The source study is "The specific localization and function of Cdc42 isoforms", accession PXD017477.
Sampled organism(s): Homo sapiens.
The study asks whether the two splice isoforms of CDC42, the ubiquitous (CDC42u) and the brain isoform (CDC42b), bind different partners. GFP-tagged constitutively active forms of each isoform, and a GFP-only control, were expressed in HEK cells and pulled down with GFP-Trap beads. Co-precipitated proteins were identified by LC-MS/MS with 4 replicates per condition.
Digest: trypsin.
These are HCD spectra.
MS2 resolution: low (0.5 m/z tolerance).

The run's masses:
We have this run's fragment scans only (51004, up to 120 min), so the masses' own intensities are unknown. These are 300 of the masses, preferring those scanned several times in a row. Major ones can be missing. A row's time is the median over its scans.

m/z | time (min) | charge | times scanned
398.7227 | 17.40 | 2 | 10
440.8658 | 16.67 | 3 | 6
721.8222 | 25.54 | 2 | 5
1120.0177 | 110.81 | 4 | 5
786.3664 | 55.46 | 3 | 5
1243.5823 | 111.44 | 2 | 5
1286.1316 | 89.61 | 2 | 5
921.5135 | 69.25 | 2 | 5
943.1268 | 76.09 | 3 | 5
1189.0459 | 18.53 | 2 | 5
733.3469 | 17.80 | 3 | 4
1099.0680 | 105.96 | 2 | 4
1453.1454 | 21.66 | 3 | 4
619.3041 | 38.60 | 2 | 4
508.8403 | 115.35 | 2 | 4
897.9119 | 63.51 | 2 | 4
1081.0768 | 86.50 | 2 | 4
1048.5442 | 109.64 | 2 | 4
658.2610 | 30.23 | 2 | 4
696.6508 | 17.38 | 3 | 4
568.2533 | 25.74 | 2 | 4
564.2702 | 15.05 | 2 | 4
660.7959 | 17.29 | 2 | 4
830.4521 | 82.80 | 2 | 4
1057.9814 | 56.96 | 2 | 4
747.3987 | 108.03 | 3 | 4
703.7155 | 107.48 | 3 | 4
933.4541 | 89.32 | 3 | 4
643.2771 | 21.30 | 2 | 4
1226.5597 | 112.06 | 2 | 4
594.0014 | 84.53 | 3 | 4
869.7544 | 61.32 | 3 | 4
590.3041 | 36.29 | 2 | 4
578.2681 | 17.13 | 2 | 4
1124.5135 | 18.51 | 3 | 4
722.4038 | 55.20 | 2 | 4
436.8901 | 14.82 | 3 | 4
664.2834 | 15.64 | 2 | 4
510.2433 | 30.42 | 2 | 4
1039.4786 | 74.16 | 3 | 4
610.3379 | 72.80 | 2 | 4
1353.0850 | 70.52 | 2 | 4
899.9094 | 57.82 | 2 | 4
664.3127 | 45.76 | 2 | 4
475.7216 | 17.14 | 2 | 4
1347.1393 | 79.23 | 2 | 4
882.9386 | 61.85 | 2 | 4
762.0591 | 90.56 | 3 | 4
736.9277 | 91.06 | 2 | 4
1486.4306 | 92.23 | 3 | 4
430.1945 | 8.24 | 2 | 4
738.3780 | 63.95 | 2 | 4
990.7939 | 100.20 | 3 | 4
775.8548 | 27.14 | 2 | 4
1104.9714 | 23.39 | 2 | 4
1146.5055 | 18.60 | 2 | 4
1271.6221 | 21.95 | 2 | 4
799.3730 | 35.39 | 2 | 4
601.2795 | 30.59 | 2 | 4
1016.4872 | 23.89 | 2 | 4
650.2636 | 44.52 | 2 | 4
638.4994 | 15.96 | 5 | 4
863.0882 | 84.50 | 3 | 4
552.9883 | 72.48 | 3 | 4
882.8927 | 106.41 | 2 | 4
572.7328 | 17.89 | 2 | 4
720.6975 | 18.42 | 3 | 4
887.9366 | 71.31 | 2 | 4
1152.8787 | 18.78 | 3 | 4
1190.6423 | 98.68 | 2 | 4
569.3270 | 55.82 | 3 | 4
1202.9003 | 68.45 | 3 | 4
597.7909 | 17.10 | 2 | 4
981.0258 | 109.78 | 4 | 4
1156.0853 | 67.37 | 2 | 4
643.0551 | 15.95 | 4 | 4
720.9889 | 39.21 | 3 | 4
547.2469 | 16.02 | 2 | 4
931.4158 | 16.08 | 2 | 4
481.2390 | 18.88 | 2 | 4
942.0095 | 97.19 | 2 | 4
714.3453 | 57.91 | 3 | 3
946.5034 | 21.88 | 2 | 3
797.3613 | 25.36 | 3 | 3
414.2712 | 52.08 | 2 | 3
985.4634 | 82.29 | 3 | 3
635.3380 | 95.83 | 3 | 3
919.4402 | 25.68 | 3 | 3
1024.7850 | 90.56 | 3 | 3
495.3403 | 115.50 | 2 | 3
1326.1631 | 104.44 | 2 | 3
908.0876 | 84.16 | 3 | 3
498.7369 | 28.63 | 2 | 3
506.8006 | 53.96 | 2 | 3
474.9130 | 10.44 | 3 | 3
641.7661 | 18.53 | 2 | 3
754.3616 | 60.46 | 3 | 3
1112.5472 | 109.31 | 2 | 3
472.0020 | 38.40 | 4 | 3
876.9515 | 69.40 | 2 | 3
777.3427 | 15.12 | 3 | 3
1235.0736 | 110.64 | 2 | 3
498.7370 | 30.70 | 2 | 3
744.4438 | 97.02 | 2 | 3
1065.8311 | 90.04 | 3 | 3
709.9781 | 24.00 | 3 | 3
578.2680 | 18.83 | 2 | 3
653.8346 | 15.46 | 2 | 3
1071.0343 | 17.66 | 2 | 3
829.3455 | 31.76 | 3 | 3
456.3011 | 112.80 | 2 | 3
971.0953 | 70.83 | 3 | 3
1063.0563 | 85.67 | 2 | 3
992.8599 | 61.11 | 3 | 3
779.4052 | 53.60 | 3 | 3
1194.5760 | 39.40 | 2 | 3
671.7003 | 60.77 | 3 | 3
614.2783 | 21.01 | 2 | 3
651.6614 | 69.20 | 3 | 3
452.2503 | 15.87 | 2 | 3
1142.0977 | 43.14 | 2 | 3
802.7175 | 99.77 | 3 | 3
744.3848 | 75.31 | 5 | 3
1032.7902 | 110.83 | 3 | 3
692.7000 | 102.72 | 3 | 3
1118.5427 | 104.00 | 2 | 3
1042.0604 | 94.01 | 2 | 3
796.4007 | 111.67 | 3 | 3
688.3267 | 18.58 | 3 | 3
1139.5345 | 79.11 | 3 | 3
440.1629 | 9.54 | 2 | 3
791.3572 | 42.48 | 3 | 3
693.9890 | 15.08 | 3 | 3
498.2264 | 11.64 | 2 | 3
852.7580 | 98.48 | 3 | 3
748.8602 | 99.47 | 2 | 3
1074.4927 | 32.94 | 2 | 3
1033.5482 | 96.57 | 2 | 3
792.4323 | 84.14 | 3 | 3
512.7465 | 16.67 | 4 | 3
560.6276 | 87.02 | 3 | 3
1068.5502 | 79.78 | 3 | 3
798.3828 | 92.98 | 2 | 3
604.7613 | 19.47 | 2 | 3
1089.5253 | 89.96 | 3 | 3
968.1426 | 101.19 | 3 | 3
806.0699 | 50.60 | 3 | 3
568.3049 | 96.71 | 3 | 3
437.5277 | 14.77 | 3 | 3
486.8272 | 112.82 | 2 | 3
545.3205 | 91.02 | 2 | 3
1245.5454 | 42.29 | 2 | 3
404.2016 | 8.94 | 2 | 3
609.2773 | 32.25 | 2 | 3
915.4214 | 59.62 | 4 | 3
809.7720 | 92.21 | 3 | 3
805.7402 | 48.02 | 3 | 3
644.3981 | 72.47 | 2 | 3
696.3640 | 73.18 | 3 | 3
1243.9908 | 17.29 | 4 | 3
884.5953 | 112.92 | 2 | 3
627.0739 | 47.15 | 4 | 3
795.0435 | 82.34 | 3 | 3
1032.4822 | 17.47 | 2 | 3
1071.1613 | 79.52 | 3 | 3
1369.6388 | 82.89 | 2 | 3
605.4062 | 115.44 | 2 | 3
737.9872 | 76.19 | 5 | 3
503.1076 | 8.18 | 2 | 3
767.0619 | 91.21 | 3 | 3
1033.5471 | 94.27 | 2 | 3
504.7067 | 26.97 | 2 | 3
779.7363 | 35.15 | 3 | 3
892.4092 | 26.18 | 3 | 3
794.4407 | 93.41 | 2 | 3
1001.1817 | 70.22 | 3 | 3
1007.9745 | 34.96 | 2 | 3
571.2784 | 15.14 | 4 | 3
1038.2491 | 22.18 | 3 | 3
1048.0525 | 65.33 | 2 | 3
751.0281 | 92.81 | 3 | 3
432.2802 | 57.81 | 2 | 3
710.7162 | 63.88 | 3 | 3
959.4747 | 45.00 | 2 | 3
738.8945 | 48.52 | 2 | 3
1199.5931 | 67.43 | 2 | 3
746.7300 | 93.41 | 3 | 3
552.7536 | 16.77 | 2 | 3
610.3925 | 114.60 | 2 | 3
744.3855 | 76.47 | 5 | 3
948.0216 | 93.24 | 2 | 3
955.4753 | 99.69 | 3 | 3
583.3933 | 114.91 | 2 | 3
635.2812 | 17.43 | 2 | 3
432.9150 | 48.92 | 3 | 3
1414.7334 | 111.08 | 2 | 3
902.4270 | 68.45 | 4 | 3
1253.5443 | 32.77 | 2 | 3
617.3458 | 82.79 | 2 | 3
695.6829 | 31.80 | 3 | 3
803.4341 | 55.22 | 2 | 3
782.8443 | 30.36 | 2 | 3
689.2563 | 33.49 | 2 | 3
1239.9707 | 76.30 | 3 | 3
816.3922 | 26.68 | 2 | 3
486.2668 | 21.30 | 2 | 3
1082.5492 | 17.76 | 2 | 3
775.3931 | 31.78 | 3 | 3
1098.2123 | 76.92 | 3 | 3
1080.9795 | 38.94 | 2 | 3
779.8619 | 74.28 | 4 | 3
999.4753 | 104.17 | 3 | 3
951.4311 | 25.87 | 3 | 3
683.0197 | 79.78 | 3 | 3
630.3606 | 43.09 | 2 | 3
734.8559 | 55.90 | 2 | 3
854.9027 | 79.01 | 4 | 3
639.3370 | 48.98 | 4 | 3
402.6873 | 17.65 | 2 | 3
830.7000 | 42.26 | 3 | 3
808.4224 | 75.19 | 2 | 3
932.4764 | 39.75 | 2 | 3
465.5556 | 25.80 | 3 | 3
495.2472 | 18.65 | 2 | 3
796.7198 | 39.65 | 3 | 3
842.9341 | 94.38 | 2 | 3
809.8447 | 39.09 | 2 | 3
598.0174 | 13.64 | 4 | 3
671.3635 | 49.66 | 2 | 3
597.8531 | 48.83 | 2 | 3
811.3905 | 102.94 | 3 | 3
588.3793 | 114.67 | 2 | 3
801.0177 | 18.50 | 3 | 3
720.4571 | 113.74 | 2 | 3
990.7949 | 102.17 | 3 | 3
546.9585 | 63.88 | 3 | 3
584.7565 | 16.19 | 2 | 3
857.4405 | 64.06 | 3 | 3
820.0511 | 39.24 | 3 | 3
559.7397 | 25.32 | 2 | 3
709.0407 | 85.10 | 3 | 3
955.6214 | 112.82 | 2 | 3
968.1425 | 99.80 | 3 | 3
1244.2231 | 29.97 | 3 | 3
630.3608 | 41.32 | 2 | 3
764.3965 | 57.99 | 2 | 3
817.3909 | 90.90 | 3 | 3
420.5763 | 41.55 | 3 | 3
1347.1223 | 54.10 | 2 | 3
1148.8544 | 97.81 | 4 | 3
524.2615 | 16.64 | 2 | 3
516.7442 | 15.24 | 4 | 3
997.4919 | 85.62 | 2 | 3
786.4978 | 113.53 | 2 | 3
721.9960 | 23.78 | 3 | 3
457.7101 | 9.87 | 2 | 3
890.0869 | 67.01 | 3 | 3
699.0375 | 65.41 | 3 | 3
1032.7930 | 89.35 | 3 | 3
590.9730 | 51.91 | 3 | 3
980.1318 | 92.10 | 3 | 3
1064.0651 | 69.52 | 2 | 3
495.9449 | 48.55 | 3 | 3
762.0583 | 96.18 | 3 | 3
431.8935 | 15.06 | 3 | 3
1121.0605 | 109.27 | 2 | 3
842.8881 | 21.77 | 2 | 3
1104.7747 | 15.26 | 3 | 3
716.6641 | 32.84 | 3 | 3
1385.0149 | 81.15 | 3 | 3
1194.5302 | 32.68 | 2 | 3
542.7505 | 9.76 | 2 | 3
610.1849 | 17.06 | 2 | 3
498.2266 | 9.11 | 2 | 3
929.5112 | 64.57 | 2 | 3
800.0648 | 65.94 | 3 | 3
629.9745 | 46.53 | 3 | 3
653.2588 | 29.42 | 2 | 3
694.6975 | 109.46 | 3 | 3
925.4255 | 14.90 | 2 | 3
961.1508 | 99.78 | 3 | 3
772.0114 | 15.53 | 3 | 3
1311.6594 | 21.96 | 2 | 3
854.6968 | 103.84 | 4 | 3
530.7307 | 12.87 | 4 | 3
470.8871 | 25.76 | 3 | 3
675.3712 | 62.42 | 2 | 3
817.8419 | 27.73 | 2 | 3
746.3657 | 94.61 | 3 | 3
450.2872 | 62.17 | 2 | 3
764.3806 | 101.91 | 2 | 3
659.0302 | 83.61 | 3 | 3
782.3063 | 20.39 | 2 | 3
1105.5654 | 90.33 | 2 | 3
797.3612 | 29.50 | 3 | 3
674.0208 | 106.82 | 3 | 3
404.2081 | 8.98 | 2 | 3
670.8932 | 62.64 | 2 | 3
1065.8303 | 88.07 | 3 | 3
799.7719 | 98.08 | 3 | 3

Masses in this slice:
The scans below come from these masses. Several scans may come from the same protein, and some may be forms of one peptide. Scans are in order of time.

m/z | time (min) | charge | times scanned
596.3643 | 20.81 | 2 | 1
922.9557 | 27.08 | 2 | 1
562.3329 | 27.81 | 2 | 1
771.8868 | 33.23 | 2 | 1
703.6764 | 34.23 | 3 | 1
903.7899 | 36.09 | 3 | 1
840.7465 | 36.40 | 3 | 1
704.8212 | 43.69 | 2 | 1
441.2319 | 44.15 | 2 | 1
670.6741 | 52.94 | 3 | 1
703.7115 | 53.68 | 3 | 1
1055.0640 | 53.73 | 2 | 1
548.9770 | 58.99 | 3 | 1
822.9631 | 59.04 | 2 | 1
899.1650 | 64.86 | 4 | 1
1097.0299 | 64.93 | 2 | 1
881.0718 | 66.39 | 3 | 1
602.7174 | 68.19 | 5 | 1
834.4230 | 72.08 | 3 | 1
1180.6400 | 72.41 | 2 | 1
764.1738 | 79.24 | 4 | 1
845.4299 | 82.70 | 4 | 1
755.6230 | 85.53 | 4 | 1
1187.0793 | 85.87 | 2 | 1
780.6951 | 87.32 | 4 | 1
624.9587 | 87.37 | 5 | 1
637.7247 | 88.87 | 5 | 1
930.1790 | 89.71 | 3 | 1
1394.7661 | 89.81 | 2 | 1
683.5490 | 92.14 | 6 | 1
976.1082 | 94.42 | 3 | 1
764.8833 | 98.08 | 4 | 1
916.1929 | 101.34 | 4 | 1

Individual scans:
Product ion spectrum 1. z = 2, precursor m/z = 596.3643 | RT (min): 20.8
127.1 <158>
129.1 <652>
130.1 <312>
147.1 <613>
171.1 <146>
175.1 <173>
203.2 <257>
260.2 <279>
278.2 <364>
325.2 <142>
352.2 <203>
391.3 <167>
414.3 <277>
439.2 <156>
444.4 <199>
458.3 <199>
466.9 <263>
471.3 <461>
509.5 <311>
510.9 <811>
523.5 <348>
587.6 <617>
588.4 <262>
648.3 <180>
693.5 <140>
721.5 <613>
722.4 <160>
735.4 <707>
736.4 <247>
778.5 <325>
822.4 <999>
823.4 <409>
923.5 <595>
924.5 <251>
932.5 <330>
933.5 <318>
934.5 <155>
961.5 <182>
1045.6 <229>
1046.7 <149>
Putative peptide: KERPPLPNLK, 0.99
Fragment matches:
147.1  y1
260.2  y2
471.3  y4
778.5  y7
414.3  b3
721.5  b6
932.5  b8
466.9  b8^2+
1045.6  b9
129.1  y1-H2O
523.5  b9^2+ or y9-H2O^2+
587.6  precursor-H2O^2+
722.4  b6 isotope

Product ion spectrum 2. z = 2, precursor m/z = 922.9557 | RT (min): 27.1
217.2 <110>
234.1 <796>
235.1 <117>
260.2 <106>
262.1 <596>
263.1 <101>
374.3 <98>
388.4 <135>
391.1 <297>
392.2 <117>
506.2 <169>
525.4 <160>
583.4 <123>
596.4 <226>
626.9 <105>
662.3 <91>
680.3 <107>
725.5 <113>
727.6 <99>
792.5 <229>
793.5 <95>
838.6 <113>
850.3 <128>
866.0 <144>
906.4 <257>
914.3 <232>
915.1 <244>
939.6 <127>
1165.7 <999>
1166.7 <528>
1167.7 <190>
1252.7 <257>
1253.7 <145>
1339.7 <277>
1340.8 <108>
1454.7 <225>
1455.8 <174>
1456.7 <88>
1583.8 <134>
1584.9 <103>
Putative peptide: NFEDSSPETLEAHKIK, 0.99
Fragment matches:
260.2  y2
388.4  y3
525.4  y4
596.4  y5
725.5  y6
838.6  y7
939.6  y8
1165.7  y10
583.4  y10^2+
1252.7  y11
626.9  y11^2+
1339.7  y12
1454.7  y13
1583.8  y14
792.5  y14^2+
866.0  y15^2+
262.1  b2
391.1  b3
506.2  b4
680.3  b6
906.4  b8
374.3  b3-NH3
662.3  b6-H2O
234.1  a2
914.3  precursor-H2O^2+
1166.7  y10 isotope
1253.7  y11 isotope
1340.8  y12 isotope
1455.8  y13 isotope
1584.9  y14 isotope

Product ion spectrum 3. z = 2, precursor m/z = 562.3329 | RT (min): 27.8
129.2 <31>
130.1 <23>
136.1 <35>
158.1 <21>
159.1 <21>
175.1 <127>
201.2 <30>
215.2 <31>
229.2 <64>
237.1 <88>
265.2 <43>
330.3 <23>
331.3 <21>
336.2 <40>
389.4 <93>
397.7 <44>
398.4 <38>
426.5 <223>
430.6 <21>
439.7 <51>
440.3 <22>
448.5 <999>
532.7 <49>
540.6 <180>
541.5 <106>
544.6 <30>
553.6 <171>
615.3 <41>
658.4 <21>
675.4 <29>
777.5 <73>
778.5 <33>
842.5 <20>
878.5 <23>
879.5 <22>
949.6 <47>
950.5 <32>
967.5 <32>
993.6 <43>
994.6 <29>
Putative peptide: IDTPRPLVGR, 0.99
Fragment matches:
175.1  y1
448.5  y8^2+
229.2  b2
330.3  b3
949.6  b9
158.1  y1-NH3
215.2  y2-NH3
426.5  y4-H2O
777.5  y7-NH3
878.5  y8-NH3
993.6  y9-NH3
201.2  a2
553.6  precursor-H2O^2+
778.5  y7-NH3 isotope
950.5  b9 isotope
994.6  y9-NH3 isotope

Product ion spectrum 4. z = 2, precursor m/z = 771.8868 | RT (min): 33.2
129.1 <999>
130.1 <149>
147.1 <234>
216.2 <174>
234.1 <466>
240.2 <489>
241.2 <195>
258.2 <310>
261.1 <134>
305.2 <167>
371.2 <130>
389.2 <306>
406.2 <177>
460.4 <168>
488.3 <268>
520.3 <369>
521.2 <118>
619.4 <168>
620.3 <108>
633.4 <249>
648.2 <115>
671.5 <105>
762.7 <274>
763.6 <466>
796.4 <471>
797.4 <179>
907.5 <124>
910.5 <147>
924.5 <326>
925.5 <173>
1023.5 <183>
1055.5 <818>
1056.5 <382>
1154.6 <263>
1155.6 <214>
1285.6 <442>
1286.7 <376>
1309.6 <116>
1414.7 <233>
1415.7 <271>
Putative peptide: KEMVMQYINTASK, 0.99
Fragment matches:
147.1  y1
234.1  y2
305.2  y3
406.2  y4
520.3  y5
633.4  y6
796.4  y7
924.5  y8
1055.5  y9
1154.6  y10
1285.6  y11
1414.7  y12
258.2  b2
389.2  b3
488.3  b4
619.4  b5
910.5  b7
1023.5  b8
1309.6  b11
129.1  y1-H2O
216.2  y2-H2O
907.5  y8-NH3
240.2  b2-H2O
371.2  b3-H2O
460.4  a4
762.7  precursor-H2O^2+
521.2  y5 isotope
797.4  y7 isotope
925.5  y8 isotope
1056.5  y9 isotope
1155.6  y10 isotope
1286.7  y11 isotope

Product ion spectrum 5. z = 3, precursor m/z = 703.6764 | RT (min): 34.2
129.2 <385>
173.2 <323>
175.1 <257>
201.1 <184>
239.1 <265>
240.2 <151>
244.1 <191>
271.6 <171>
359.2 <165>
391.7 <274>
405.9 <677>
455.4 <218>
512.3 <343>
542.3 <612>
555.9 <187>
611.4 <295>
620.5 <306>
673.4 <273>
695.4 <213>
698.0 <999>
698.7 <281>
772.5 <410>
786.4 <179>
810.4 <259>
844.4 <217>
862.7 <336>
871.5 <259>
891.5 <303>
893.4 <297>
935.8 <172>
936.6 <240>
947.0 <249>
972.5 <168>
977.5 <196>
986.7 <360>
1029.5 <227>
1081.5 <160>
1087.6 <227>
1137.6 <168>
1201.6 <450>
Putative peptide: HTFEEAEKGFDETLAKEK, 0.90
Fragment matches:
1137.6  y10
862.7  y15^2+
935.8  y16^2+
986.7  y17^2+
239.1  b2
844.4  b7
972.5  b8
1029.5  b9
129.2  y1-H2O
977.5  y17-H2O^2+

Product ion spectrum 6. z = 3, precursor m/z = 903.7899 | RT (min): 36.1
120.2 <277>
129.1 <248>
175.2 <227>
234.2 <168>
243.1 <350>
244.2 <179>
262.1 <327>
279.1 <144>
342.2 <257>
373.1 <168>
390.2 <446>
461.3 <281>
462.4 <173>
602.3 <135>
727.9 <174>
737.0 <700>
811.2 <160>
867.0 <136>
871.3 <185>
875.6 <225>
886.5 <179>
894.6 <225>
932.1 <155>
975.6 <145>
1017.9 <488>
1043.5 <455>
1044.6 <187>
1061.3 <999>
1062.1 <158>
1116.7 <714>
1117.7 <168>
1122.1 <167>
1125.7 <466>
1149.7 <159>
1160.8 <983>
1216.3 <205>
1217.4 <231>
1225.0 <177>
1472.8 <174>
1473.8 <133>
Putative peptide: FNQAQSGNIQSTVMLDKQKELDSK, 0.99
Fragment matches:
234.2  y2
175.2  y3^2+
975.6  y8
602.3  y10^2+
875.6  y15^2+
1017.9  y18^2+
1061.3  y19^2+
1160.8  y21^2+
1225.0  y22^2+
262.1  b2
390.2  b3
461.3  b4
129.1  y1-H2O
373.1  b3-NH3
932.1  b17^2+ or y16^2+
120.2  F immonium

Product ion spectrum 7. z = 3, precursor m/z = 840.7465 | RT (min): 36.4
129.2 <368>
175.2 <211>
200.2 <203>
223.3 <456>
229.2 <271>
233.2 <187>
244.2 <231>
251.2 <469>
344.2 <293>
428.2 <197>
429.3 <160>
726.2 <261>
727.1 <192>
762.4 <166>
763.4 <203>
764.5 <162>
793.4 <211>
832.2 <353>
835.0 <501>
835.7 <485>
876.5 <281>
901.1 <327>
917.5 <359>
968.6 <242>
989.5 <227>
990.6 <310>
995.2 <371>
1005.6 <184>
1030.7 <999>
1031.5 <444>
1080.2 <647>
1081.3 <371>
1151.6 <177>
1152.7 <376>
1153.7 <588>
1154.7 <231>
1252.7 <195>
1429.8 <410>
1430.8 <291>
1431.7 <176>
Putative peptide: LREEMEEITQQQLVHDKYCK, 0.90
Fragment matches:
793.4  y6
1005.6  y8
200.2  b3^2+
917.5  b7
1030.7  b8
990.6  b16^2+
129.2  y1-H2O
233.2  y2-NH3
835.0  precursor-H2O^3+
1031.5  b8 isotope

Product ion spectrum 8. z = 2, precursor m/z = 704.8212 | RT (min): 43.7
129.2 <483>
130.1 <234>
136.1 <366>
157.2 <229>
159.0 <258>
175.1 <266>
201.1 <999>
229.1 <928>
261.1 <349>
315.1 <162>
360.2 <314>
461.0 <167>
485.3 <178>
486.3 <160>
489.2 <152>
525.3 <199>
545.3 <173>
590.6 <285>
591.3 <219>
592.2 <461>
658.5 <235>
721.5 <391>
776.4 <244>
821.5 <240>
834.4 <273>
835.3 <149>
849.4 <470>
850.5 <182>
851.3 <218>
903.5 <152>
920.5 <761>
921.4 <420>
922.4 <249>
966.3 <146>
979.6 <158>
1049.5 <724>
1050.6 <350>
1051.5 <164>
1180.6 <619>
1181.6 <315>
Putative peptide: DLMEAQEWCRK, 0.90
Fragment matches:
592.2  y4
721.5  y5
849.4  y6
920.5  y7
461.0  y7^2+
1049.5  y8
525.3  y8^2+
1180.6  y9
590.6  y9^2+
229.1  b2
360.2  b3
489.2  b4
129.2  y1-H2O
903.5  y7-NH3
201.1  a2
159.0  W immonium
850.5  y6 isotope
921.4  y7 isotope
1050.6  y8 isotope
1181.6  y9 isotope

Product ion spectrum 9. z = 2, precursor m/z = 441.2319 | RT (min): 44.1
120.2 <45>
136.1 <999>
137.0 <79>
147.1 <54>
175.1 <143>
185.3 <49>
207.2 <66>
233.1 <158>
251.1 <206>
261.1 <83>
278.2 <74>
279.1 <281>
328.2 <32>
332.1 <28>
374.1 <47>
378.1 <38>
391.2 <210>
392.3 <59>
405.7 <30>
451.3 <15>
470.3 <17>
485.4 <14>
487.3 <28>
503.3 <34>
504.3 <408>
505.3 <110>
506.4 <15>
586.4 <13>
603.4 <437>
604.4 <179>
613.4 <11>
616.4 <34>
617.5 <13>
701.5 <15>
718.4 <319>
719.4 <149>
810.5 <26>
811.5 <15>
Putative peptide: YDVLICR, 0.90
Fragment matches:
175.1  y1
278.2  y2
391.2  y3
504.3  y4
603.4  y5
718.4  y6
279.1  b2
378.1  b3
604.4  b5
374.1  y3-NH3
487.3  y4-NH3
251.1  a2
261.1  b2-H2O or y2-NH3
392.3  y3 isotope
505.3  y4 isotope
719.4  y6 isotope

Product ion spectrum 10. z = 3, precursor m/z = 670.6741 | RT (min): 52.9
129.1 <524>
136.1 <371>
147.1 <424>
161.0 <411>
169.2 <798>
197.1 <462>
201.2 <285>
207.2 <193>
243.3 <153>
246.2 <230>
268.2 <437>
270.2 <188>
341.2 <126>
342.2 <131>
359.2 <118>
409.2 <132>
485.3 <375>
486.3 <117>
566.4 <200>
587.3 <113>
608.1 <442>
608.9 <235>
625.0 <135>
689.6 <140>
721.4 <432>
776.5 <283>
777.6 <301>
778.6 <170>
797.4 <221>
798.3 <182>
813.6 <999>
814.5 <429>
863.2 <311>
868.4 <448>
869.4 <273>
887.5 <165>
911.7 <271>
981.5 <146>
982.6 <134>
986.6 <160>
Putative peptide: TSPVAIFNGHQNSTFYVK, 0.99
Fragment matches:
147.1  y1
246.2  y2
409.2  y3
986.6  y8
721.4  y12^2+
777.6  y13^2+
813.6  y14^2+
863.2  y15^2+
911.7  y16^2+
608.1  y16^3+
887.5  b9
129.1  y1-H2O
268.2  b3-H2O
625.0  b12-H2O^2+
161.0  a2
136.1  Y immonium

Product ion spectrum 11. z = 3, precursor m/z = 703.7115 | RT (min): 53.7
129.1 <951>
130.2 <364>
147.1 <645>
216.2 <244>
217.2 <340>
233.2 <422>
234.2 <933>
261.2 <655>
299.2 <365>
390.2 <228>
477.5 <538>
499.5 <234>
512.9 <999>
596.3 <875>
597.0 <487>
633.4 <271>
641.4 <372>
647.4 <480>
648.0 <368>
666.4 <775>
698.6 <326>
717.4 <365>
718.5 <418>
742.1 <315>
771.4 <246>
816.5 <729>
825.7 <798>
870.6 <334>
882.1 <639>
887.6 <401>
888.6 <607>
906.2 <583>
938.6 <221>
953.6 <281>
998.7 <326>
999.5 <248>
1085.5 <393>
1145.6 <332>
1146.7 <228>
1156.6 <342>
Putative peptide: LGQAEKTELDAHLENLLSK, 0.99
Fragment matches:
147.1  y1
234.2  y2
816.5  y7
953.6  y8
512.9  y9^2+
742.1  y13^2+
870.6  y15^2+
906.2  y16^2+
998.7  y18^2+
666.4  y18^3+
299.2  b3
1085.5  b10
1156.6  b11
647.4  b12^2+
825.7  b15^2+
882.1  b16^2+
938.6  b17^2+
129.1  y1-H2O
216.2  y2-H2O

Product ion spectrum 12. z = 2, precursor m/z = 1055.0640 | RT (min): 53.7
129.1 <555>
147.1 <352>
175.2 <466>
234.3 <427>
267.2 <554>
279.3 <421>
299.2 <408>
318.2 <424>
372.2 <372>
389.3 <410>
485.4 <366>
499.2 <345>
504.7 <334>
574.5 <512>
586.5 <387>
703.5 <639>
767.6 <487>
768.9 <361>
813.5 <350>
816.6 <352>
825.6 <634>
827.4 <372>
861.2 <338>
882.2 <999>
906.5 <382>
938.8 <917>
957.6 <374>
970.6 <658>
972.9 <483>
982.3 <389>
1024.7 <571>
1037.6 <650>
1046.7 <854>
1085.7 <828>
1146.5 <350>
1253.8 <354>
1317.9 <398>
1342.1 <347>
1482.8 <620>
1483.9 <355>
Same neutral mass as scan 11, in a different charge state and at about the same time. Recurring here: that scan's b3, b10, b15^2+, b16^2+, b17^2+, y1, y2 and y7.
Putative peptide: LGQAEKTELDAHLENLLSK, 0.99
Fragment matches:
147.1  y1
234.3  y2
574.5  y5
703.5  y6
816.6  y7
1024.7  y9
1482.8  y13
299.2  b3
499.2  b5
970.6  b9
1085.7  b10
825.6  b15^2+
882.2  b16^2+
938.8  b17^2+
982.3  b18^2+
1483.9  y13 isotope

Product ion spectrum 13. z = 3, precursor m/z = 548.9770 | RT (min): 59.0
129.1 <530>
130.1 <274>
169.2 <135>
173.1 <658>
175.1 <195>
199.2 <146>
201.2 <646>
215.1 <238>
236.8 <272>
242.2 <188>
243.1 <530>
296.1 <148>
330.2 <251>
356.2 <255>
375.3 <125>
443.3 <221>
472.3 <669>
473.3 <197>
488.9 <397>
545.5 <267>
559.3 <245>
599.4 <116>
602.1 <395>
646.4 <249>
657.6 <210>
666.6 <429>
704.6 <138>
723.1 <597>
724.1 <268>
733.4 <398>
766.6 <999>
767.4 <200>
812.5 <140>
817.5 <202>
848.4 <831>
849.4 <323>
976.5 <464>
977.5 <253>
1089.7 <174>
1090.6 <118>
Putative peptide: LSLELLKDSSSPSLR, 0.99
Fragment matches:
175.1  y1
375.3  y3
472.3  y4
236.8  y4^2+
559.3  y5
646.4  y6
733.4  y7
848.4  y8
976.5  y9
488.9  y9^2+
1089.7  y10
545.5  y10^2+
602.1  y11^2+
666.6  y12^2+
723.1  y13^2+
766.6  y14^2+
201.2  b2
443.3  b4
657.6  y12-H2O^2+
296.1  b3-H2O
173.1  a2
473.3  y4 isotope
849.4  y8 isotope
977.5  y9 isotope
1090.6  y10 isotope

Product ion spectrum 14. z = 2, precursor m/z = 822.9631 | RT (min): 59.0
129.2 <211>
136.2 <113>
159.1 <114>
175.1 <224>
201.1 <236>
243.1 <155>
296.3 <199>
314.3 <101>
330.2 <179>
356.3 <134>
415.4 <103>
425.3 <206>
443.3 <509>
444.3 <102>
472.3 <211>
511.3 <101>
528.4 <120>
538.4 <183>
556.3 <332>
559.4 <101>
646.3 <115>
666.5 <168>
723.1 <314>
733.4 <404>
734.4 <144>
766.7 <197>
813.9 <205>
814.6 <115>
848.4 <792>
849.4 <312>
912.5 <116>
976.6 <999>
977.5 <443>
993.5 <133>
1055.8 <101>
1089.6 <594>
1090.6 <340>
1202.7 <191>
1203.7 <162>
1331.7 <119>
Same neutral mass as scan 13, at another charge and at about the same time. Recurring here: that scan's y6, y7, y8, y9, y10, y12^2+, y13^2+ and y14^2+.
Putative peptide: LSLELLKDSSSPSLR, 0.99
Fragment matches:
175.1  y1
472.3  y4
559.4  y5
646.3  y6
733.4  y7
848.4  y8
976.6  y9
1089.6  y10
1202.7  y11
1331.7  y12
666.5  y12^2+
723.1  y13^2+
766.7  y14^2+
201.1  b2
314.3  b3
443.3  b4
556.3  b5
912.5  b8
296.3  b3-H2O
425.3  b4-H2O
538.4  b5-H2O
528.4  a5
813.9  precursor-H2O^2+
444.3  b4 isotope
734.4  y7 isotope
849.4  y8 isotope
977.5  y9 isotope
1090.6  y10 isotope
1203.7  y11 isotope

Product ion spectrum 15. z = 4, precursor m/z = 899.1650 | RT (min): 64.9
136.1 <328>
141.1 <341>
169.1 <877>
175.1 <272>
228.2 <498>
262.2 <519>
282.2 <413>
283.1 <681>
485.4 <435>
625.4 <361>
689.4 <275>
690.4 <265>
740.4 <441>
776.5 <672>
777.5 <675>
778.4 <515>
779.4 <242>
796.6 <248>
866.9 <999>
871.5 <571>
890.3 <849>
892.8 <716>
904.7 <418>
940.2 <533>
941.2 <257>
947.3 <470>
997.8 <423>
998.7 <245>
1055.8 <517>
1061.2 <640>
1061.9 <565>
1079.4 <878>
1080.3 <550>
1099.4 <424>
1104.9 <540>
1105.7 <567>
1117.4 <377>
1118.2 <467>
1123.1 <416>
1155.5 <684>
Putative peptide: LNVCVSKQPAIM[+15.9949]PGQSYGLED[-18.0106]GSCSYKDFSESR, 0.10 / LNVCVSKQPAIM[+15.9949]PGQS[-18.0106]YGLEDGSCSYKDFSESR, 0.10 / LNVCVS[-18.0106]KQPAIM[+15.9949]PGQSYGLEDGSCSYKDFSESR, 0.05 / LNVCVSKQPAIM[+15.9949]PGQSYGLE[-18.0106]DGSCSYKDFSESR, 0.05
The fragments leave the site open.
Fragment matches for the leading candidate:
175.1  y1
262.2  y2
625.4  y5
740.4  y6
796.6  y14^2+
1099.4  y20^2+
1055.8  y29^3+
1123.1  y31^3+
228.2  b2
485.4  b9^2+
136.1  Y immonium

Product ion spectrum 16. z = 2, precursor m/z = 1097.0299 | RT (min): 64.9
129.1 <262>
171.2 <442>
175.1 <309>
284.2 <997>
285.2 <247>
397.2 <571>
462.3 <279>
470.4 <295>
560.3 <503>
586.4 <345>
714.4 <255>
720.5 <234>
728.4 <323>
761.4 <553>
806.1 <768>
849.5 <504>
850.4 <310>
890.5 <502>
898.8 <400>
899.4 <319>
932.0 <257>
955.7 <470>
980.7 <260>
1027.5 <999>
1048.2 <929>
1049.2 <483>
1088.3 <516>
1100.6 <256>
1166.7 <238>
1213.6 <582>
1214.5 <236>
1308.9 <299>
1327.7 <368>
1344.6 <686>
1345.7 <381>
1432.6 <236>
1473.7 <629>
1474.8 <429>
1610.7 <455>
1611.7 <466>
Putative peptide: VAILWHEMWHEGLEEASR, 0.99
Fragment matches:
175.1  y1
462.3  y4
761.4  y7
890.5  y8
1027.5  y9
1213.6  y10
1344.6  y11
1473.7  y12
1610.7  y13
806.1  y13^2+
955.7  y15^2+
171.2  b2
284.2  b3
397.2  b4
720.5  b6
849.5  b7
980.7  b8
1166.7  b9
1432.6  b11
1088.3  precursor-H2O^2+
850.4  b7 isotope
1214.5  y10 isotope
1345.7  y11 isotope
1474.8  y12 isotope
1611.7  y13 isotope

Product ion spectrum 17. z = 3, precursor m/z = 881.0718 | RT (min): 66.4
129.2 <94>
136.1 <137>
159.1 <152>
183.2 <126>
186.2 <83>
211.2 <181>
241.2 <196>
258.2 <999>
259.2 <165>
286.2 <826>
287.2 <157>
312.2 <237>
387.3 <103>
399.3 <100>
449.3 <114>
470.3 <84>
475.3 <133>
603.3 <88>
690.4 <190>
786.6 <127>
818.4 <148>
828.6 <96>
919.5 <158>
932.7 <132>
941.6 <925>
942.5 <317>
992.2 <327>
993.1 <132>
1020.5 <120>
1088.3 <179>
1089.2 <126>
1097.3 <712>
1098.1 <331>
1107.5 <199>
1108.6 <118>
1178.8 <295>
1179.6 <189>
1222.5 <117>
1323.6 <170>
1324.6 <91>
Putative peptide: WVYPLTPEANFTDSTTQSCTHSR, 0.90
Fragment matches:
399.3  y3
603.3  y5
690.4  y6
818.4  y7
919.5  y8
1020.5  y9
1107.5  y10
1222.5  y11
1323.6  y12
828.6  y15^2+
941.6  y17^2+
992.2  y18^2+
1097.3  y20^2+
1178.8  y21^2+
286.2  b2
449.3  b3
932.7  y17-H2O^2+
1088.3  y20-H2O^2+
258.2  a2
136.1  Y immonium
159.1  W immonium
1108.6  y10 isotope
1324.6  y12 isotope

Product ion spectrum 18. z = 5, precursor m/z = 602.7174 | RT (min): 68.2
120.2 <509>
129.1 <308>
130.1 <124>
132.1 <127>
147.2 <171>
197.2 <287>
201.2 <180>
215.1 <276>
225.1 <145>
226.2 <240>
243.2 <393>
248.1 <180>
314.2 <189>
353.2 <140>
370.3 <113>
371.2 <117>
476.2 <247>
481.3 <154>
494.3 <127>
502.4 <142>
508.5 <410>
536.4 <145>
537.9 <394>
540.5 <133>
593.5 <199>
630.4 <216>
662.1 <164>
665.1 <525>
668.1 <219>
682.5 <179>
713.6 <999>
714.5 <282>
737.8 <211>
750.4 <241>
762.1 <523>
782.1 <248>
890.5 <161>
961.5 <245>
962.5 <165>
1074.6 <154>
Putative peptide: QLQQLEKELETFPPPEDLHDKFVTK, 0.90
Fragment matches:
147.2  y1
248.1  y2
494.3  y4
665.1  y11^2+
713.6  y12^2+
762.1  y13^2+
508.5  y13^3+
961.5  y24^3+
370.3  b3
129.1  y1-H2O
225.1  b2-NH3
353.2  b3-NH3
481.3  b4-NH3
593.5  b5-H2O
476.2  y12^3+ or y4-H2O
120.2  F immonium

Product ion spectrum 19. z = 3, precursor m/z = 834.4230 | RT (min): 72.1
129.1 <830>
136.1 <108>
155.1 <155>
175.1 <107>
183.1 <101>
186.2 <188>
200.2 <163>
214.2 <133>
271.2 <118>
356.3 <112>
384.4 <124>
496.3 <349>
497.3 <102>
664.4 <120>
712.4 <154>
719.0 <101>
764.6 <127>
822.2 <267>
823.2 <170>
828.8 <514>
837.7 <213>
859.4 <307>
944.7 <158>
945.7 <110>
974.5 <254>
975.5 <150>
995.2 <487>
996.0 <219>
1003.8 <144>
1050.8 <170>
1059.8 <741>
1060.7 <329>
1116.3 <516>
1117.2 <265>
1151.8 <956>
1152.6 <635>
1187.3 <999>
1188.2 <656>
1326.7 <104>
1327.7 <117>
Putative peptide: KAALETVDRLTESLDFTDYASR, 0.99
Fragment matches:
175.1  y1
496.3  y4
712.4  y6
859.4  y7
974.5  y8
837.7  y14^2+
944.7  y16^2+
995.2  y17^2+
1059.8  y18^2+
1116.3  y19^2+
1151.8  y20^2+
1187.3  y21^2+
200.2  b2
271.2  b3
384.4  b4
1327.7  b12
664.4  b12^2+
764.6  b14^2+
822.2  b15^2+
1003.8  b18^2+
1050.8  y18-H2O^2+
183.1  b2-NH3
356.3  a4
828.8  precursor-H2O^3+
136.1  Y immonium
497.3  y4 isotope
975.5  y8 isotope

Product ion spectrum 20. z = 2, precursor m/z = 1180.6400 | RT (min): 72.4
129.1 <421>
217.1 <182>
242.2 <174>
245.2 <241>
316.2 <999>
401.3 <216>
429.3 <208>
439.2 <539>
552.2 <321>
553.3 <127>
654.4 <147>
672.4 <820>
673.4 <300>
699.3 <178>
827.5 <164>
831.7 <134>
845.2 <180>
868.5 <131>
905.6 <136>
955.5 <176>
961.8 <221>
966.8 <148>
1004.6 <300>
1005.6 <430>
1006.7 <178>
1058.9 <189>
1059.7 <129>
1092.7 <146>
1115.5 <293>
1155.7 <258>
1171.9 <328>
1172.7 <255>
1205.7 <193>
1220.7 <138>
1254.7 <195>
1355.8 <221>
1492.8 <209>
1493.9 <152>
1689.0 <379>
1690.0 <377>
Putative peptide: MLALKDPVHTVSLQQFIYEK, 0.99
Fragment matches:
439.2  y3
552.2  y4
699.3  y5
827.5  y6
955.5  y7
1155.7  y9
1254.7  y10
1355.8  y11
1492.8  y12
1689.0  y14
845.2  y14^2+
966.8  y16^2+
1058.9  y18^2+
1115.5  y19^2+
245.2  b2
316.2  b3
429.3  b4
672.4  b6
868.5  b8
1005.6  b9
1205.7  b11
831.7  b15^2+
961.8  b17^2+
129.1  y1-H2O
654.4  b6-H2O
217.1  a2
401.3  a4
1171.9  precursor-H2O^2+
553.3  y4 isotope
673.4  b6 isotope
1006.7  b9 isotope
1493.9  y12 isotope
1690.0  y14 isotope

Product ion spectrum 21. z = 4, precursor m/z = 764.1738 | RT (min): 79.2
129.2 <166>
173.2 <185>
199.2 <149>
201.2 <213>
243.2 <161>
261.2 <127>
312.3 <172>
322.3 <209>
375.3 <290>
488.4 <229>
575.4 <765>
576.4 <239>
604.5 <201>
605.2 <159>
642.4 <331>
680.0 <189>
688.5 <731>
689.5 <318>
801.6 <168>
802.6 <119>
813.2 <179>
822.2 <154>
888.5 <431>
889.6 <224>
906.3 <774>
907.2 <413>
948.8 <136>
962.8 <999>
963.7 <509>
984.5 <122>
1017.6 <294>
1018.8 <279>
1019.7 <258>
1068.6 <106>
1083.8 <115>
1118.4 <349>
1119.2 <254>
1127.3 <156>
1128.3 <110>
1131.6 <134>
Putative peptide: ALHYKELEFQKGPTPAILESLISINNK, 0.99
Fragment matches:
261.2  y2
375.3  y3
488.4  y4
575.4  y5
688.5  y6
801.6  y7
888.5  y8
1017.6  y9
322.3  b3
984.5  b8
1131.6  b9
822.2  b14^2+
906.3  b16^2+
604.5  b16^3+
962.8  b17^2+
680.0  b18^3+
1083.8  b19^2+
1127.3  b20^2+
129.2  y1-H2O
813.2  b14-H2O^2+
1118.4  b20-H2O^2+
243.2  y2-H2O or b4^2+
576.4  y5 isotope
689.5  y6 isotope
889.6  y8 isotope

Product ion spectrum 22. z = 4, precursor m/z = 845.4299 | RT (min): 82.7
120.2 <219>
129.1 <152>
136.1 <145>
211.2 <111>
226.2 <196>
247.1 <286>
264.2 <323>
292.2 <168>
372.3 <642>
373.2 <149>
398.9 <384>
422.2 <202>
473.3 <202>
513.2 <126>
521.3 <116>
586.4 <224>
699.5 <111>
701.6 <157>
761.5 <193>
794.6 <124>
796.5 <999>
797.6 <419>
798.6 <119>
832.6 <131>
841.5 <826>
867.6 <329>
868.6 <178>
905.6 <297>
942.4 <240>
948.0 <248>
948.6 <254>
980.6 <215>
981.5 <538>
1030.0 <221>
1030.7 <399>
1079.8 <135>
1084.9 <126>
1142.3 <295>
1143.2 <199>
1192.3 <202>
Putative peptide: QYFVQWCADRNFTKPQDGDVIAPLITPQK, 0.90
Fragment matches:
372.3  y3
473.3  y4
586.4  y5
699.5  y6
796.5  y7
398.9  y7^2+
867.6  y8
980.6  y9
1079.8  y10
948.0  y25^3+
292.2  b2
129.1  y1-H2O
422.2  b3-NH3
521.3  b4-NH3
264.2  a2
120.2  F immonium
136.1  Y immonium
373.2  y3 isotope
797.6  y7 isotope
868.6  y8 isotope

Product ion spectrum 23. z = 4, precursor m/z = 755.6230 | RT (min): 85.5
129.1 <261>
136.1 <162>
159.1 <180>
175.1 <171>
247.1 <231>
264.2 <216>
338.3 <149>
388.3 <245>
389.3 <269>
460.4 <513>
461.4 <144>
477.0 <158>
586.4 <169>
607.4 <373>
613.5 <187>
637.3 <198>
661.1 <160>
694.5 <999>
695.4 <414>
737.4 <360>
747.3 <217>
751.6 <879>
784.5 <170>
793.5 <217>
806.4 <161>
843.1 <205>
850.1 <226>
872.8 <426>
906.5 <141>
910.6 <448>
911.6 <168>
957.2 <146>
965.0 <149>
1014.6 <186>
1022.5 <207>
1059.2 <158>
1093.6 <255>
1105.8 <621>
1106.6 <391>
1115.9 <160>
Putative peptide: QYLAQWLEKQDWEHAANDVSFATIR, 0.99
Fragment matches:
175.1  y1
389.3  y3
460.4  y4
607.4  y5
694.5  y6
793.5  y7
1022.5  y9
1093.6  y10
1059.2  y18^2+
1115.9  y19^2+
806.4  y20^3+
872.8  y22^3+
910.6  y23^3+
388.3  b3-NH3
586.4  b5-H2O
1014.6  b8-H2O
264.2  a2
136.1  Y immonium
159.1  W immonium
461.4  y4 isotope
695.4  y6 isotope

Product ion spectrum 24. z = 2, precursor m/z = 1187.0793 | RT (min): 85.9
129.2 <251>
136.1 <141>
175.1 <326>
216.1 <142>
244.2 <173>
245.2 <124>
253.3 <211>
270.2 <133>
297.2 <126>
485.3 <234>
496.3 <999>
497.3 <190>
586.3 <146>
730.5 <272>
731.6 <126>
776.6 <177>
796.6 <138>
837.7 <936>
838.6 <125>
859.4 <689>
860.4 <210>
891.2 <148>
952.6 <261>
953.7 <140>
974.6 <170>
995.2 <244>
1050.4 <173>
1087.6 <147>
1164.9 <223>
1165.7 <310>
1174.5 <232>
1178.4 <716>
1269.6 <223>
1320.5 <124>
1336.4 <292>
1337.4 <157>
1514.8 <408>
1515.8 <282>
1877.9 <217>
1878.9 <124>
Compared with scan 19, the neutral mass is about 128.10 Da lighter. Recurring here: scan 19's y1, y4, y7, y8, y14^2+ and y17^2+.
Putative peptide: AALETVDRLTESLDFTDYASR, 0.90
Fragment matches:
175.1  y1
496.3  y4
859.4  y7
974.6  y8
1087.6  y9
1174.5  y10
837.7  y14^2+
995.2  y17^2+
1514.8  b14
1877.9  b17
244.2  y2-H2O
952.6  b9-NH3
1269.6  b12-NH3
1178.4  precursor-H2O^2+
136.1  Y immonium
497.3  y4 isotope
860.4  y7 isotope
953.7  b9-NH3 isotope
1515.8  b14 isotope
1878.9  b17 isotope

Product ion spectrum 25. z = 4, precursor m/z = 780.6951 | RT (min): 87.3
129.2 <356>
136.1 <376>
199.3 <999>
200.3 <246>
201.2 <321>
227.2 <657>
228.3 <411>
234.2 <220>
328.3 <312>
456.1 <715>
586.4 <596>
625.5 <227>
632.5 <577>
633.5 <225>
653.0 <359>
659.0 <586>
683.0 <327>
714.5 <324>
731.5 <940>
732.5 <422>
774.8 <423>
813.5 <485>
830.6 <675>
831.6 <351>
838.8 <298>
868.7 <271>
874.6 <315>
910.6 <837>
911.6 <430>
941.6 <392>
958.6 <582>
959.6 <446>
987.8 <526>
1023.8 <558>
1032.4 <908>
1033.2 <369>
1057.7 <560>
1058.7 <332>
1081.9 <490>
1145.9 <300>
Putative peptide: LLTPSIHLISGHAHVVSQTAVQVVADVLSK, 0.90
Fragment matches:
234.2  y2
632.5  y6
731.5  y7
830.6  y8
958.6  y9
1057.7  y10
227.2  b2
328.3  b3
625.5  b6
838.8  b16^2+
1032.4  b20^2+
1081.9  b21^2+
1145.9  b22^2+
129.2  y1-H2O
199.3  a2
633.5  y6 isotope
732.5  y7 isotope
831.6  y8 isotope
959.6  y9 isotope
1058.7  y10 isotope

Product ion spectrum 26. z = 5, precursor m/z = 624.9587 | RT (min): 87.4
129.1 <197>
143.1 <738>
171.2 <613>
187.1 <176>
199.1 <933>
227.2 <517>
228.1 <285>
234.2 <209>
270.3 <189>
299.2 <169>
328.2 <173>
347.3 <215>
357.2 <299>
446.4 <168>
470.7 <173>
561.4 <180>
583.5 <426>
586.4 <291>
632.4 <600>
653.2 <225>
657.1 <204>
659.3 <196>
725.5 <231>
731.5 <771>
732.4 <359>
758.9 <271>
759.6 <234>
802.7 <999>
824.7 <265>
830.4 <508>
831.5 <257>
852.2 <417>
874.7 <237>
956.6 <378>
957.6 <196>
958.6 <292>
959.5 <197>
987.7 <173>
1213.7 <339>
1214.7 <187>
Putative peptide: LLTPSIHLISGHAHVVSQTAVQVVADVLSK at M+1, 0.90
Fragment matches:
234.2  y2
347.3  y3
446.4  y4
561.4  y5
632.4  y6
731.5  y7
830.4  y8
958.6  y9
227.2  b2
328.2  b3
129.1  y1-H2O
987.7  b19-H2O^2+
199.1  a2
732.4  y7 isotope
831.5  y8 isotope
959.5  y9 isotope

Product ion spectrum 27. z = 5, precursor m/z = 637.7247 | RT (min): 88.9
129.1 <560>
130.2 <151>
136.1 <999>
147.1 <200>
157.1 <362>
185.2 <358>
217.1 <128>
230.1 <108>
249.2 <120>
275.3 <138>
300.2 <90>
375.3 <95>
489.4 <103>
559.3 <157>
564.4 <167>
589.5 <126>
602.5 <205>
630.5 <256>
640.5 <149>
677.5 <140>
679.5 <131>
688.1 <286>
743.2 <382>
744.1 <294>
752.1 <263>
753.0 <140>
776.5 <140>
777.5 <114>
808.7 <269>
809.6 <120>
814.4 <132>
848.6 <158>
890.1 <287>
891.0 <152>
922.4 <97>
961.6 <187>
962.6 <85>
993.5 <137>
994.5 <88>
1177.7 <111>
Putative peptide: LAAFRPSAFTDTQYLQDTMNHVLSCVKK, 0.90
Fragment matches:
147.1  y1
275.3  y2
564.4  y5
677.5  y6
776.5  y7
688.1  y12^2+
752.1  y13^2+
808.7  y14^2+
890.1  y15^2+
185.2  b2
559.3  b5
743.2  b7
814.4  b8
961.6  b9
1177.7  b11
589.5  b11^2+
129.1  y1-H2O
157.1  a2
375.3  a4
630.5  y11^2+ or y16-H2O^3+
136.1  Y immonium
962.6  b9 isotope

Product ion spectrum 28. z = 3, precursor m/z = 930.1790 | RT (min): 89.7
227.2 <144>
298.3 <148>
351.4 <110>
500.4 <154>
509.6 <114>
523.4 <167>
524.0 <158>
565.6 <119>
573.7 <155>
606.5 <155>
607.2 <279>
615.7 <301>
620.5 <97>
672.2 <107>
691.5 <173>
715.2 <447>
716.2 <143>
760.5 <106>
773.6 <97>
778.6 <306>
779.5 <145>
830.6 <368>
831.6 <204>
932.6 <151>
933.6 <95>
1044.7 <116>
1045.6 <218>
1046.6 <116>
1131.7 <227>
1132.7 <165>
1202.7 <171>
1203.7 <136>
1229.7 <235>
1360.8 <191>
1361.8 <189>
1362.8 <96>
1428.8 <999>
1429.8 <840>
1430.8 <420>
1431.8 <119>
Putative peptide: GLAHQLASPGLTTLPEASDVGSITLALR, 0.90
Fragment matches:
773.6  y7
830.6  y8
1044.7  y10
1131.7  y11
1202.7  y12
1428.8  y14
715.2  y14^2+
620.5  b6
691.5  b7
778.6  b8
932.6  b10
1045.6  b11
1360.8  b14
760.5  b8-H2O
1229.7  b13-H2O
672.2  b14-H2O^2+
779.5  b8 isotope
831.6  y8 isotope
933.6  b10 isotope
1046.6  b11 isotope
1132.7  y11 isotope
1203.7  y12 isotope
1361.8  b14 isotope
1429.8  y14 isotope

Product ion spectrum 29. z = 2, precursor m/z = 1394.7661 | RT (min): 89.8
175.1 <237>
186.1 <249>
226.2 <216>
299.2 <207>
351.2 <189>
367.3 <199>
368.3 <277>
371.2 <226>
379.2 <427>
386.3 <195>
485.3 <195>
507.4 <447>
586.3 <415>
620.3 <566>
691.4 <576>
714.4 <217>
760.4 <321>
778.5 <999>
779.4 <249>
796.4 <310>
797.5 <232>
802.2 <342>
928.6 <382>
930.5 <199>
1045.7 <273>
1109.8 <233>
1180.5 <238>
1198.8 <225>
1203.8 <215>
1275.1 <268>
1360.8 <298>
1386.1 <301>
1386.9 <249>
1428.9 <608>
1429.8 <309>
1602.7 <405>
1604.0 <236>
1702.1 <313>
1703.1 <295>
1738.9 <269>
Same neutral mass as scan 28, in a different charge state and at about the same time. The peaks in common include that scan's b6, b7, b8, b11, b14 and y14.
Putative peptide: GLAHQLASPGLTTLPEASDVGSITLALR, 0.90
Fragment matches:
175.1  y1
1428.9  y14
379.2  b4
507.4  b5
620.3  b6
691.4  b7
778.5  b8
1045.7  b11
1360.8  b14
930.5  b19^2+
760.4  b8-H2O
351.2  a4
1386.1  precursor-H2O^2+
779.4  b8 isotope
1429.8  y14 isotope

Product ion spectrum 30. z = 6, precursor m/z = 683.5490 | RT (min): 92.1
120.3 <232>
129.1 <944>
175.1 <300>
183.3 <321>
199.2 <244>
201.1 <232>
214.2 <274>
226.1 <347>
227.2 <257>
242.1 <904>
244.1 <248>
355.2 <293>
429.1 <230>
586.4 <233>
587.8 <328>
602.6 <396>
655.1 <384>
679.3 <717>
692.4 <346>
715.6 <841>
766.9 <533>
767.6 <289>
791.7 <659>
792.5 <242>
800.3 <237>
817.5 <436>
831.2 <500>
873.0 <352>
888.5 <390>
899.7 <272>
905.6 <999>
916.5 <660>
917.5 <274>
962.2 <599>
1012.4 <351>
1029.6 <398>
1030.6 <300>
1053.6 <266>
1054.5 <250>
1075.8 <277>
Putative peptide: TKPQSFQVILQLPPQQLGAVFDKCPELREPLLAHVR, 0.90
Fragment matches:
175.1  y1
355.2  y6^2+
602.6  y10^2+
715.6  y12^2+
766.9  y13^2+
831.2  y14^2+
962.2  y16^2+
1075.8  y19^2+
873.0  y23^3+
905.6  y24^3+
817.5  b7
916.5  b8
1029.6  b9
692.4  b12^2+
800.3  b7-NH3
888.5  y15^2+ or a8
120.3  F immonium
917.5  b8 isotope
1030.6  b9 isotope

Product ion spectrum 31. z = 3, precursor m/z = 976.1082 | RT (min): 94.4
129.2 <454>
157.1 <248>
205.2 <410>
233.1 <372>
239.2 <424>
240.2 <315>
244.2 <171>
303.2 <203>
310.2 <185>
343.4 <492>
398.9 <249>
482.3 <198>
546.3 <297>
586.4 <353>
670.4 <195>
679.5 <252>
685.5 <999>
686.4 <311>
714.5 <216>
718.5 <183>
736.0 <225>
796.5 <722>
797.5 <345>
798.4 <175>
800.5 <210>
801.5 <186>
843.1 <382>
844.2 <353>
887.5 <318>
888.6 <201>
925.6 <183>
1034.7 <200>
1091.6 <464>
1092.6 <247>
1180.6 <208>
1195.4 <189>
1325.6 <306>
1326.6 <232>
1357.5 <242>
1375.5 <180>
Putative peptide: [+42.0106]-MESEEEQHMTTLLCMGFSDPATIRK, 0.90
Fragment matches:
685.5  y6
343.4  y6^2+
800.5  y7
887.5  y8
1034.7  y9
1091.6  y10
1325.6  y12
1375.5  b11
129.2  y1-H2O
1357.5  b11-H2O
679.5  b11-H2O^2+
736.0  b12-H2O^2+
303.2  y2 or b2
686.4  y6 isotope
888.6  y8 isotope
1092.6  y10 isotope
1326.6  y12 isotope

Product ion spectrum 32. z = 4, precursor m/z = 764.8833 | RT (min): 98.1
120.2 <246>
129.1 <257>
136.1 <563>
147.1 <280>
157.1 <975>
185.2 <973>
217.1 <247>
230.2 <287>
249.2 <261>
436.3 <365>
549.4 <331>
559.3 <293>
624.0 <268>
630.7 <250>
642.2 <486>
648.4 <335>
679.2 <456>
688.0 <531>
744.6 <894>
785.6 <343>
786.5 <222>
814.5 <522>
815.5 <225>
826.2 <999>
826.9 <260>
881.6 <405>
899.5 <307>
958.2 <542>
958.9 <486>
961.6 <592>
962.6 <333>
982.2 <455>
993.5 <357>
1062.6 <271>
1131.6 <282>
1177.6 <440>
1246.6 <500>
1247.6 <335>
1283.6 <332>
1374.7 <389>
Against scan 27, the neutral mass is about 128.08 Da lighter. Recurring here: that scan's b2, b5, b8, b9, b11 and y1. Moved by the same mass, divided by the ion's charge: scan 27's y5 to 436.3 (y4 here), y6 to 549.4 (y5 here), y7 to 648.4 (y6 here), y12^2+ to 624.0 (y11^2+ here), y13^2+ to 688.0 (y12^2+ here).
Putative peptide: LAAFRPSAFTDTQYLQDTMNHVLSCVK, 0.90
Fragment matches:
147.1  y1
436.3  y4
549.4  y5
648.4  y6
899.5  y8
1131.6  y10
1246.6  y11
624.0  y11^2+
1374.7  y12
688.0  y12^2+
744.6  y13^2+
826.2  y14^2+
958.2  y25^3+
982.2  y26^3+
185.2  b2
559.3  b5
814.5  b8
961.6  b9
1062.6  b10
1177.6  b11
129.1  y1-H2O
157.1  a2
785.6  y7 or b14^2+
120.2  F immonium
136.1  Y immonium
815.5  b8 isotope
962.6  b9 isotope
1247.6  y11 isotope

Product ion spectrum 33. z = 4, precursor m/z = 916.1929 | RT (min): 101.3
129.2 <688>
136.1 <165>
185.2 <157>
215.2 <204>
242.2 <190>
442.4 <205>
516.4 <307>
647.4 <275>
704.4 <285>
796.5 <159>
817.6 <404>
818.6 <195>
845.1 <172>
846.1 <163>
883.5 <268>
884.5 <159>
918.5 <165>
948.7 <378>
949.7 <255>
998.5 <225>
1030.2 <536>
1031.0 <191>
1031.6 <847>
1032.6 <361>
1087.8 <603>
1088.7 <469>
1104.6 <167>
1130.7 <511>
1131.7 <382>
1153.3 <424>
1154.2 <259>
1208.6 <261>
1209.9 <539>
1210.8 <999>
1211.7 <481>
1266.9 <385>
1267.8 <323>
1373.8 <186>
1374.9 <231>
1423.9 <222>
Putative peptide: LKAEDFIVDVINMDYGMQEKNPIDHVSFYCK, 0.90
Fragment matches:
647.4  y5
883.5  y7
998.5  y8
1208.6  y10
948.7  y16^2+
1030.2  y17^2+
1087.8  y18^2+
1153.3  y19^2+
1209.9  y20^2+
1266.9  y21^2+
1373.8  y23^2+
242.2  b2
442.4  b4
704.4  b6
817.6  b7
1031.6  b9
516.4  b9^2+
1130.7  b10
129.2  y1-H2O
136.1  Y immonium
818.6  b7 isotope
884.5  y7 isotope
1032.6  b9 isotope
1131.7  b10 isotope

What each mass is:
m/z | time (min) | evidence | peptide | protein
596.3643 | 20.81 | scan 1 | KERPPLPNLK | DIAPH3
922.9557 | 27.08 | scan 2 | NFEDSSPETLEAHKIK | IPO11
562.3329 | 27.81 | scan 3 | IDTPRPLVGR | MTOR
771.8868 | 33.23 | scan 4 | KEMVMQYINTASK | DIAPH3
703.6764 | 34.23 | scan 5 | HTFEEAEKGFDETLAKEK | MTOR
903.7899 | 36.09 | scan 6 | FNQAQSGNIQSTVMLDKQKELDSK | STAT1
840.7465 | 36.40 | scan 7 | LREEMEEITQQQLVHDKYCK | MTOR
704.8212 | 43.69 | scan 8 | DLMEAQEWCRK | MTOR
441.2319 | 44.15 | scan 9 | YDVLICR | MTOR
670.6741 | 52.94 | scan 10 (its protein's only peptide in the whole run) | TSPVAIFNGHQNSTFYVK | DTL (rests on one peptide)
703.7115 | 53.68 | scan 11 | LGQAEKTELDAHLENLLSK | SH3GLB1
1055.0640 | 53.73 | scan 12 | LGQAEKTELDAHLENLLSK | SH3GLB1
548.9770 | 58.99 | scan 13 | LSLELLKDSSSPSLR | MTOR
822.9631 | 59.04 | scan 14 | LSLELLKDSSSPSLR | MTOR
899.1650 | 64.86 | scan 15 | LNVCVSKQPAIM[+15.9949]PGQSYGLED[-18.0106]GSCSYKDFSESR (only a guess) | HNRNPL, if the peptide is right
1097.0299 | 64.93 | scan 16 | VAILWHEMWHEGLEEASR | MTOR
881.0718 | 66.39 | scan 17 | WVYPLTPEANFTDSTTQSCTHSR | EIF2B5
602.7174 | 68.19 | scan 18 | QLQQLEKELETFPPPEDLHDKFVTK | DIAPH3
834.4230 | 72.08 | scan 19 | KAALETVDRLTESLDFTDYASR | MTOR
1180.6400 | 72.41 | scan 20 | MLALKDPVHTVSLQQFIYEK | IPO11
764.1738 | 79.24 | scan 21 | ALHYKELEFQKGPTPAILESLISINNK | MTOR
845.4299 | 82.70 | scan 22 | QYFVQWCADRNFTKPQDGDVIAPLITPQK | SAMHD1
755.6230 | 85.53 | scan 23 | QYLAQWLEKQDWEHAANDVSFATIR | STAT1
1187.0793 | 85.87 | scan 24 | AALETVDRLTESLDFTDYASR | MTOR
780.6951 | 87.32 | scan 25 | LLTPSIHLISGHAHVVSQTAVQVVADVLSK | MTOR
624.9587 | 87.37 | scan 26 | LLTPSIHLISGHAHVVSQTAVQVVADVLSK at M+1 | MTOR
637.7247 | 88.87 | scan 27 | LAAFRPSAFTDTQYLQDTMNHVLSCVKK | MTOR
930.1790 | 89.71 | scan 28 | GLAHQLASPGLTTLPEASDVGSITLALR | MTOR
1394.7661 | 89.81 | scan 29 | GLAHQLASPGLTTLPEASDVGSITLALR | MTOR
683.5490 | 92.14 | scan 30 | TKPQSFQVILQLPPQQLGAVFDKCPELREPLLAHVR | SYMPK
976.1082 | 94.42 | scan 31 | [+42.0106]-MESEEEQHMTTLLCMGFSDPATIRK | USP24
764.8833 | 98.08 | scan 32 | LAAFRPSAFTDTQYLQDTMNHVLSCVK | MTOR
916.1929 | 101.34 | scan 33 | LKAEDFIVDVINMDYGMQEKNPIDHVSFYCK | SAMHD1

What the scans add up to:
- Scans 1, 4 and 18: 3 peptides of Protein diaphanous homolog 3 (DIAPH3, Q9NSV4). These scans cover residues 85-94, 152-164 and 928-952 of its 1193 residues.
- Scans 2 and 20: 2 peptides of Importin-11 (IPO11, Q9UI26). These scans cover residues 338-353 and 921-940 of its 975 residues.
- Scans 3, 5, 7, 8, 9, 13, 14, 16, 19, 21, 24, 25, 26, 27, 28, 29 and 32: 14 peptides of Serine/threonine-protein kinase mTOR (MTOR, P42345). These scans cover residues 236-253, 282-301, 399-426, 560-587, 629-658, 1133-1154, 1209-1215, 1287-1301, 1396-1422, 1946-1955, 2019-2036 and 2077-2087 of its 2549 residues.
- Scans 6 and 23: 2 peptides of Signal transducer and activator of transcription 1-alpha/beta (STAT1, P42224). These scans cover residues 32-56 and 122-145 of its 750 residues.
- Scans 22 and 33: 2 peptides of Deoxynucleoside triphosphate triphosphohydrolase SAMHD1 (SAMHD1, Q9Y3Z3). These scans cover residues 493-523 and 567-595 of its 626 residues.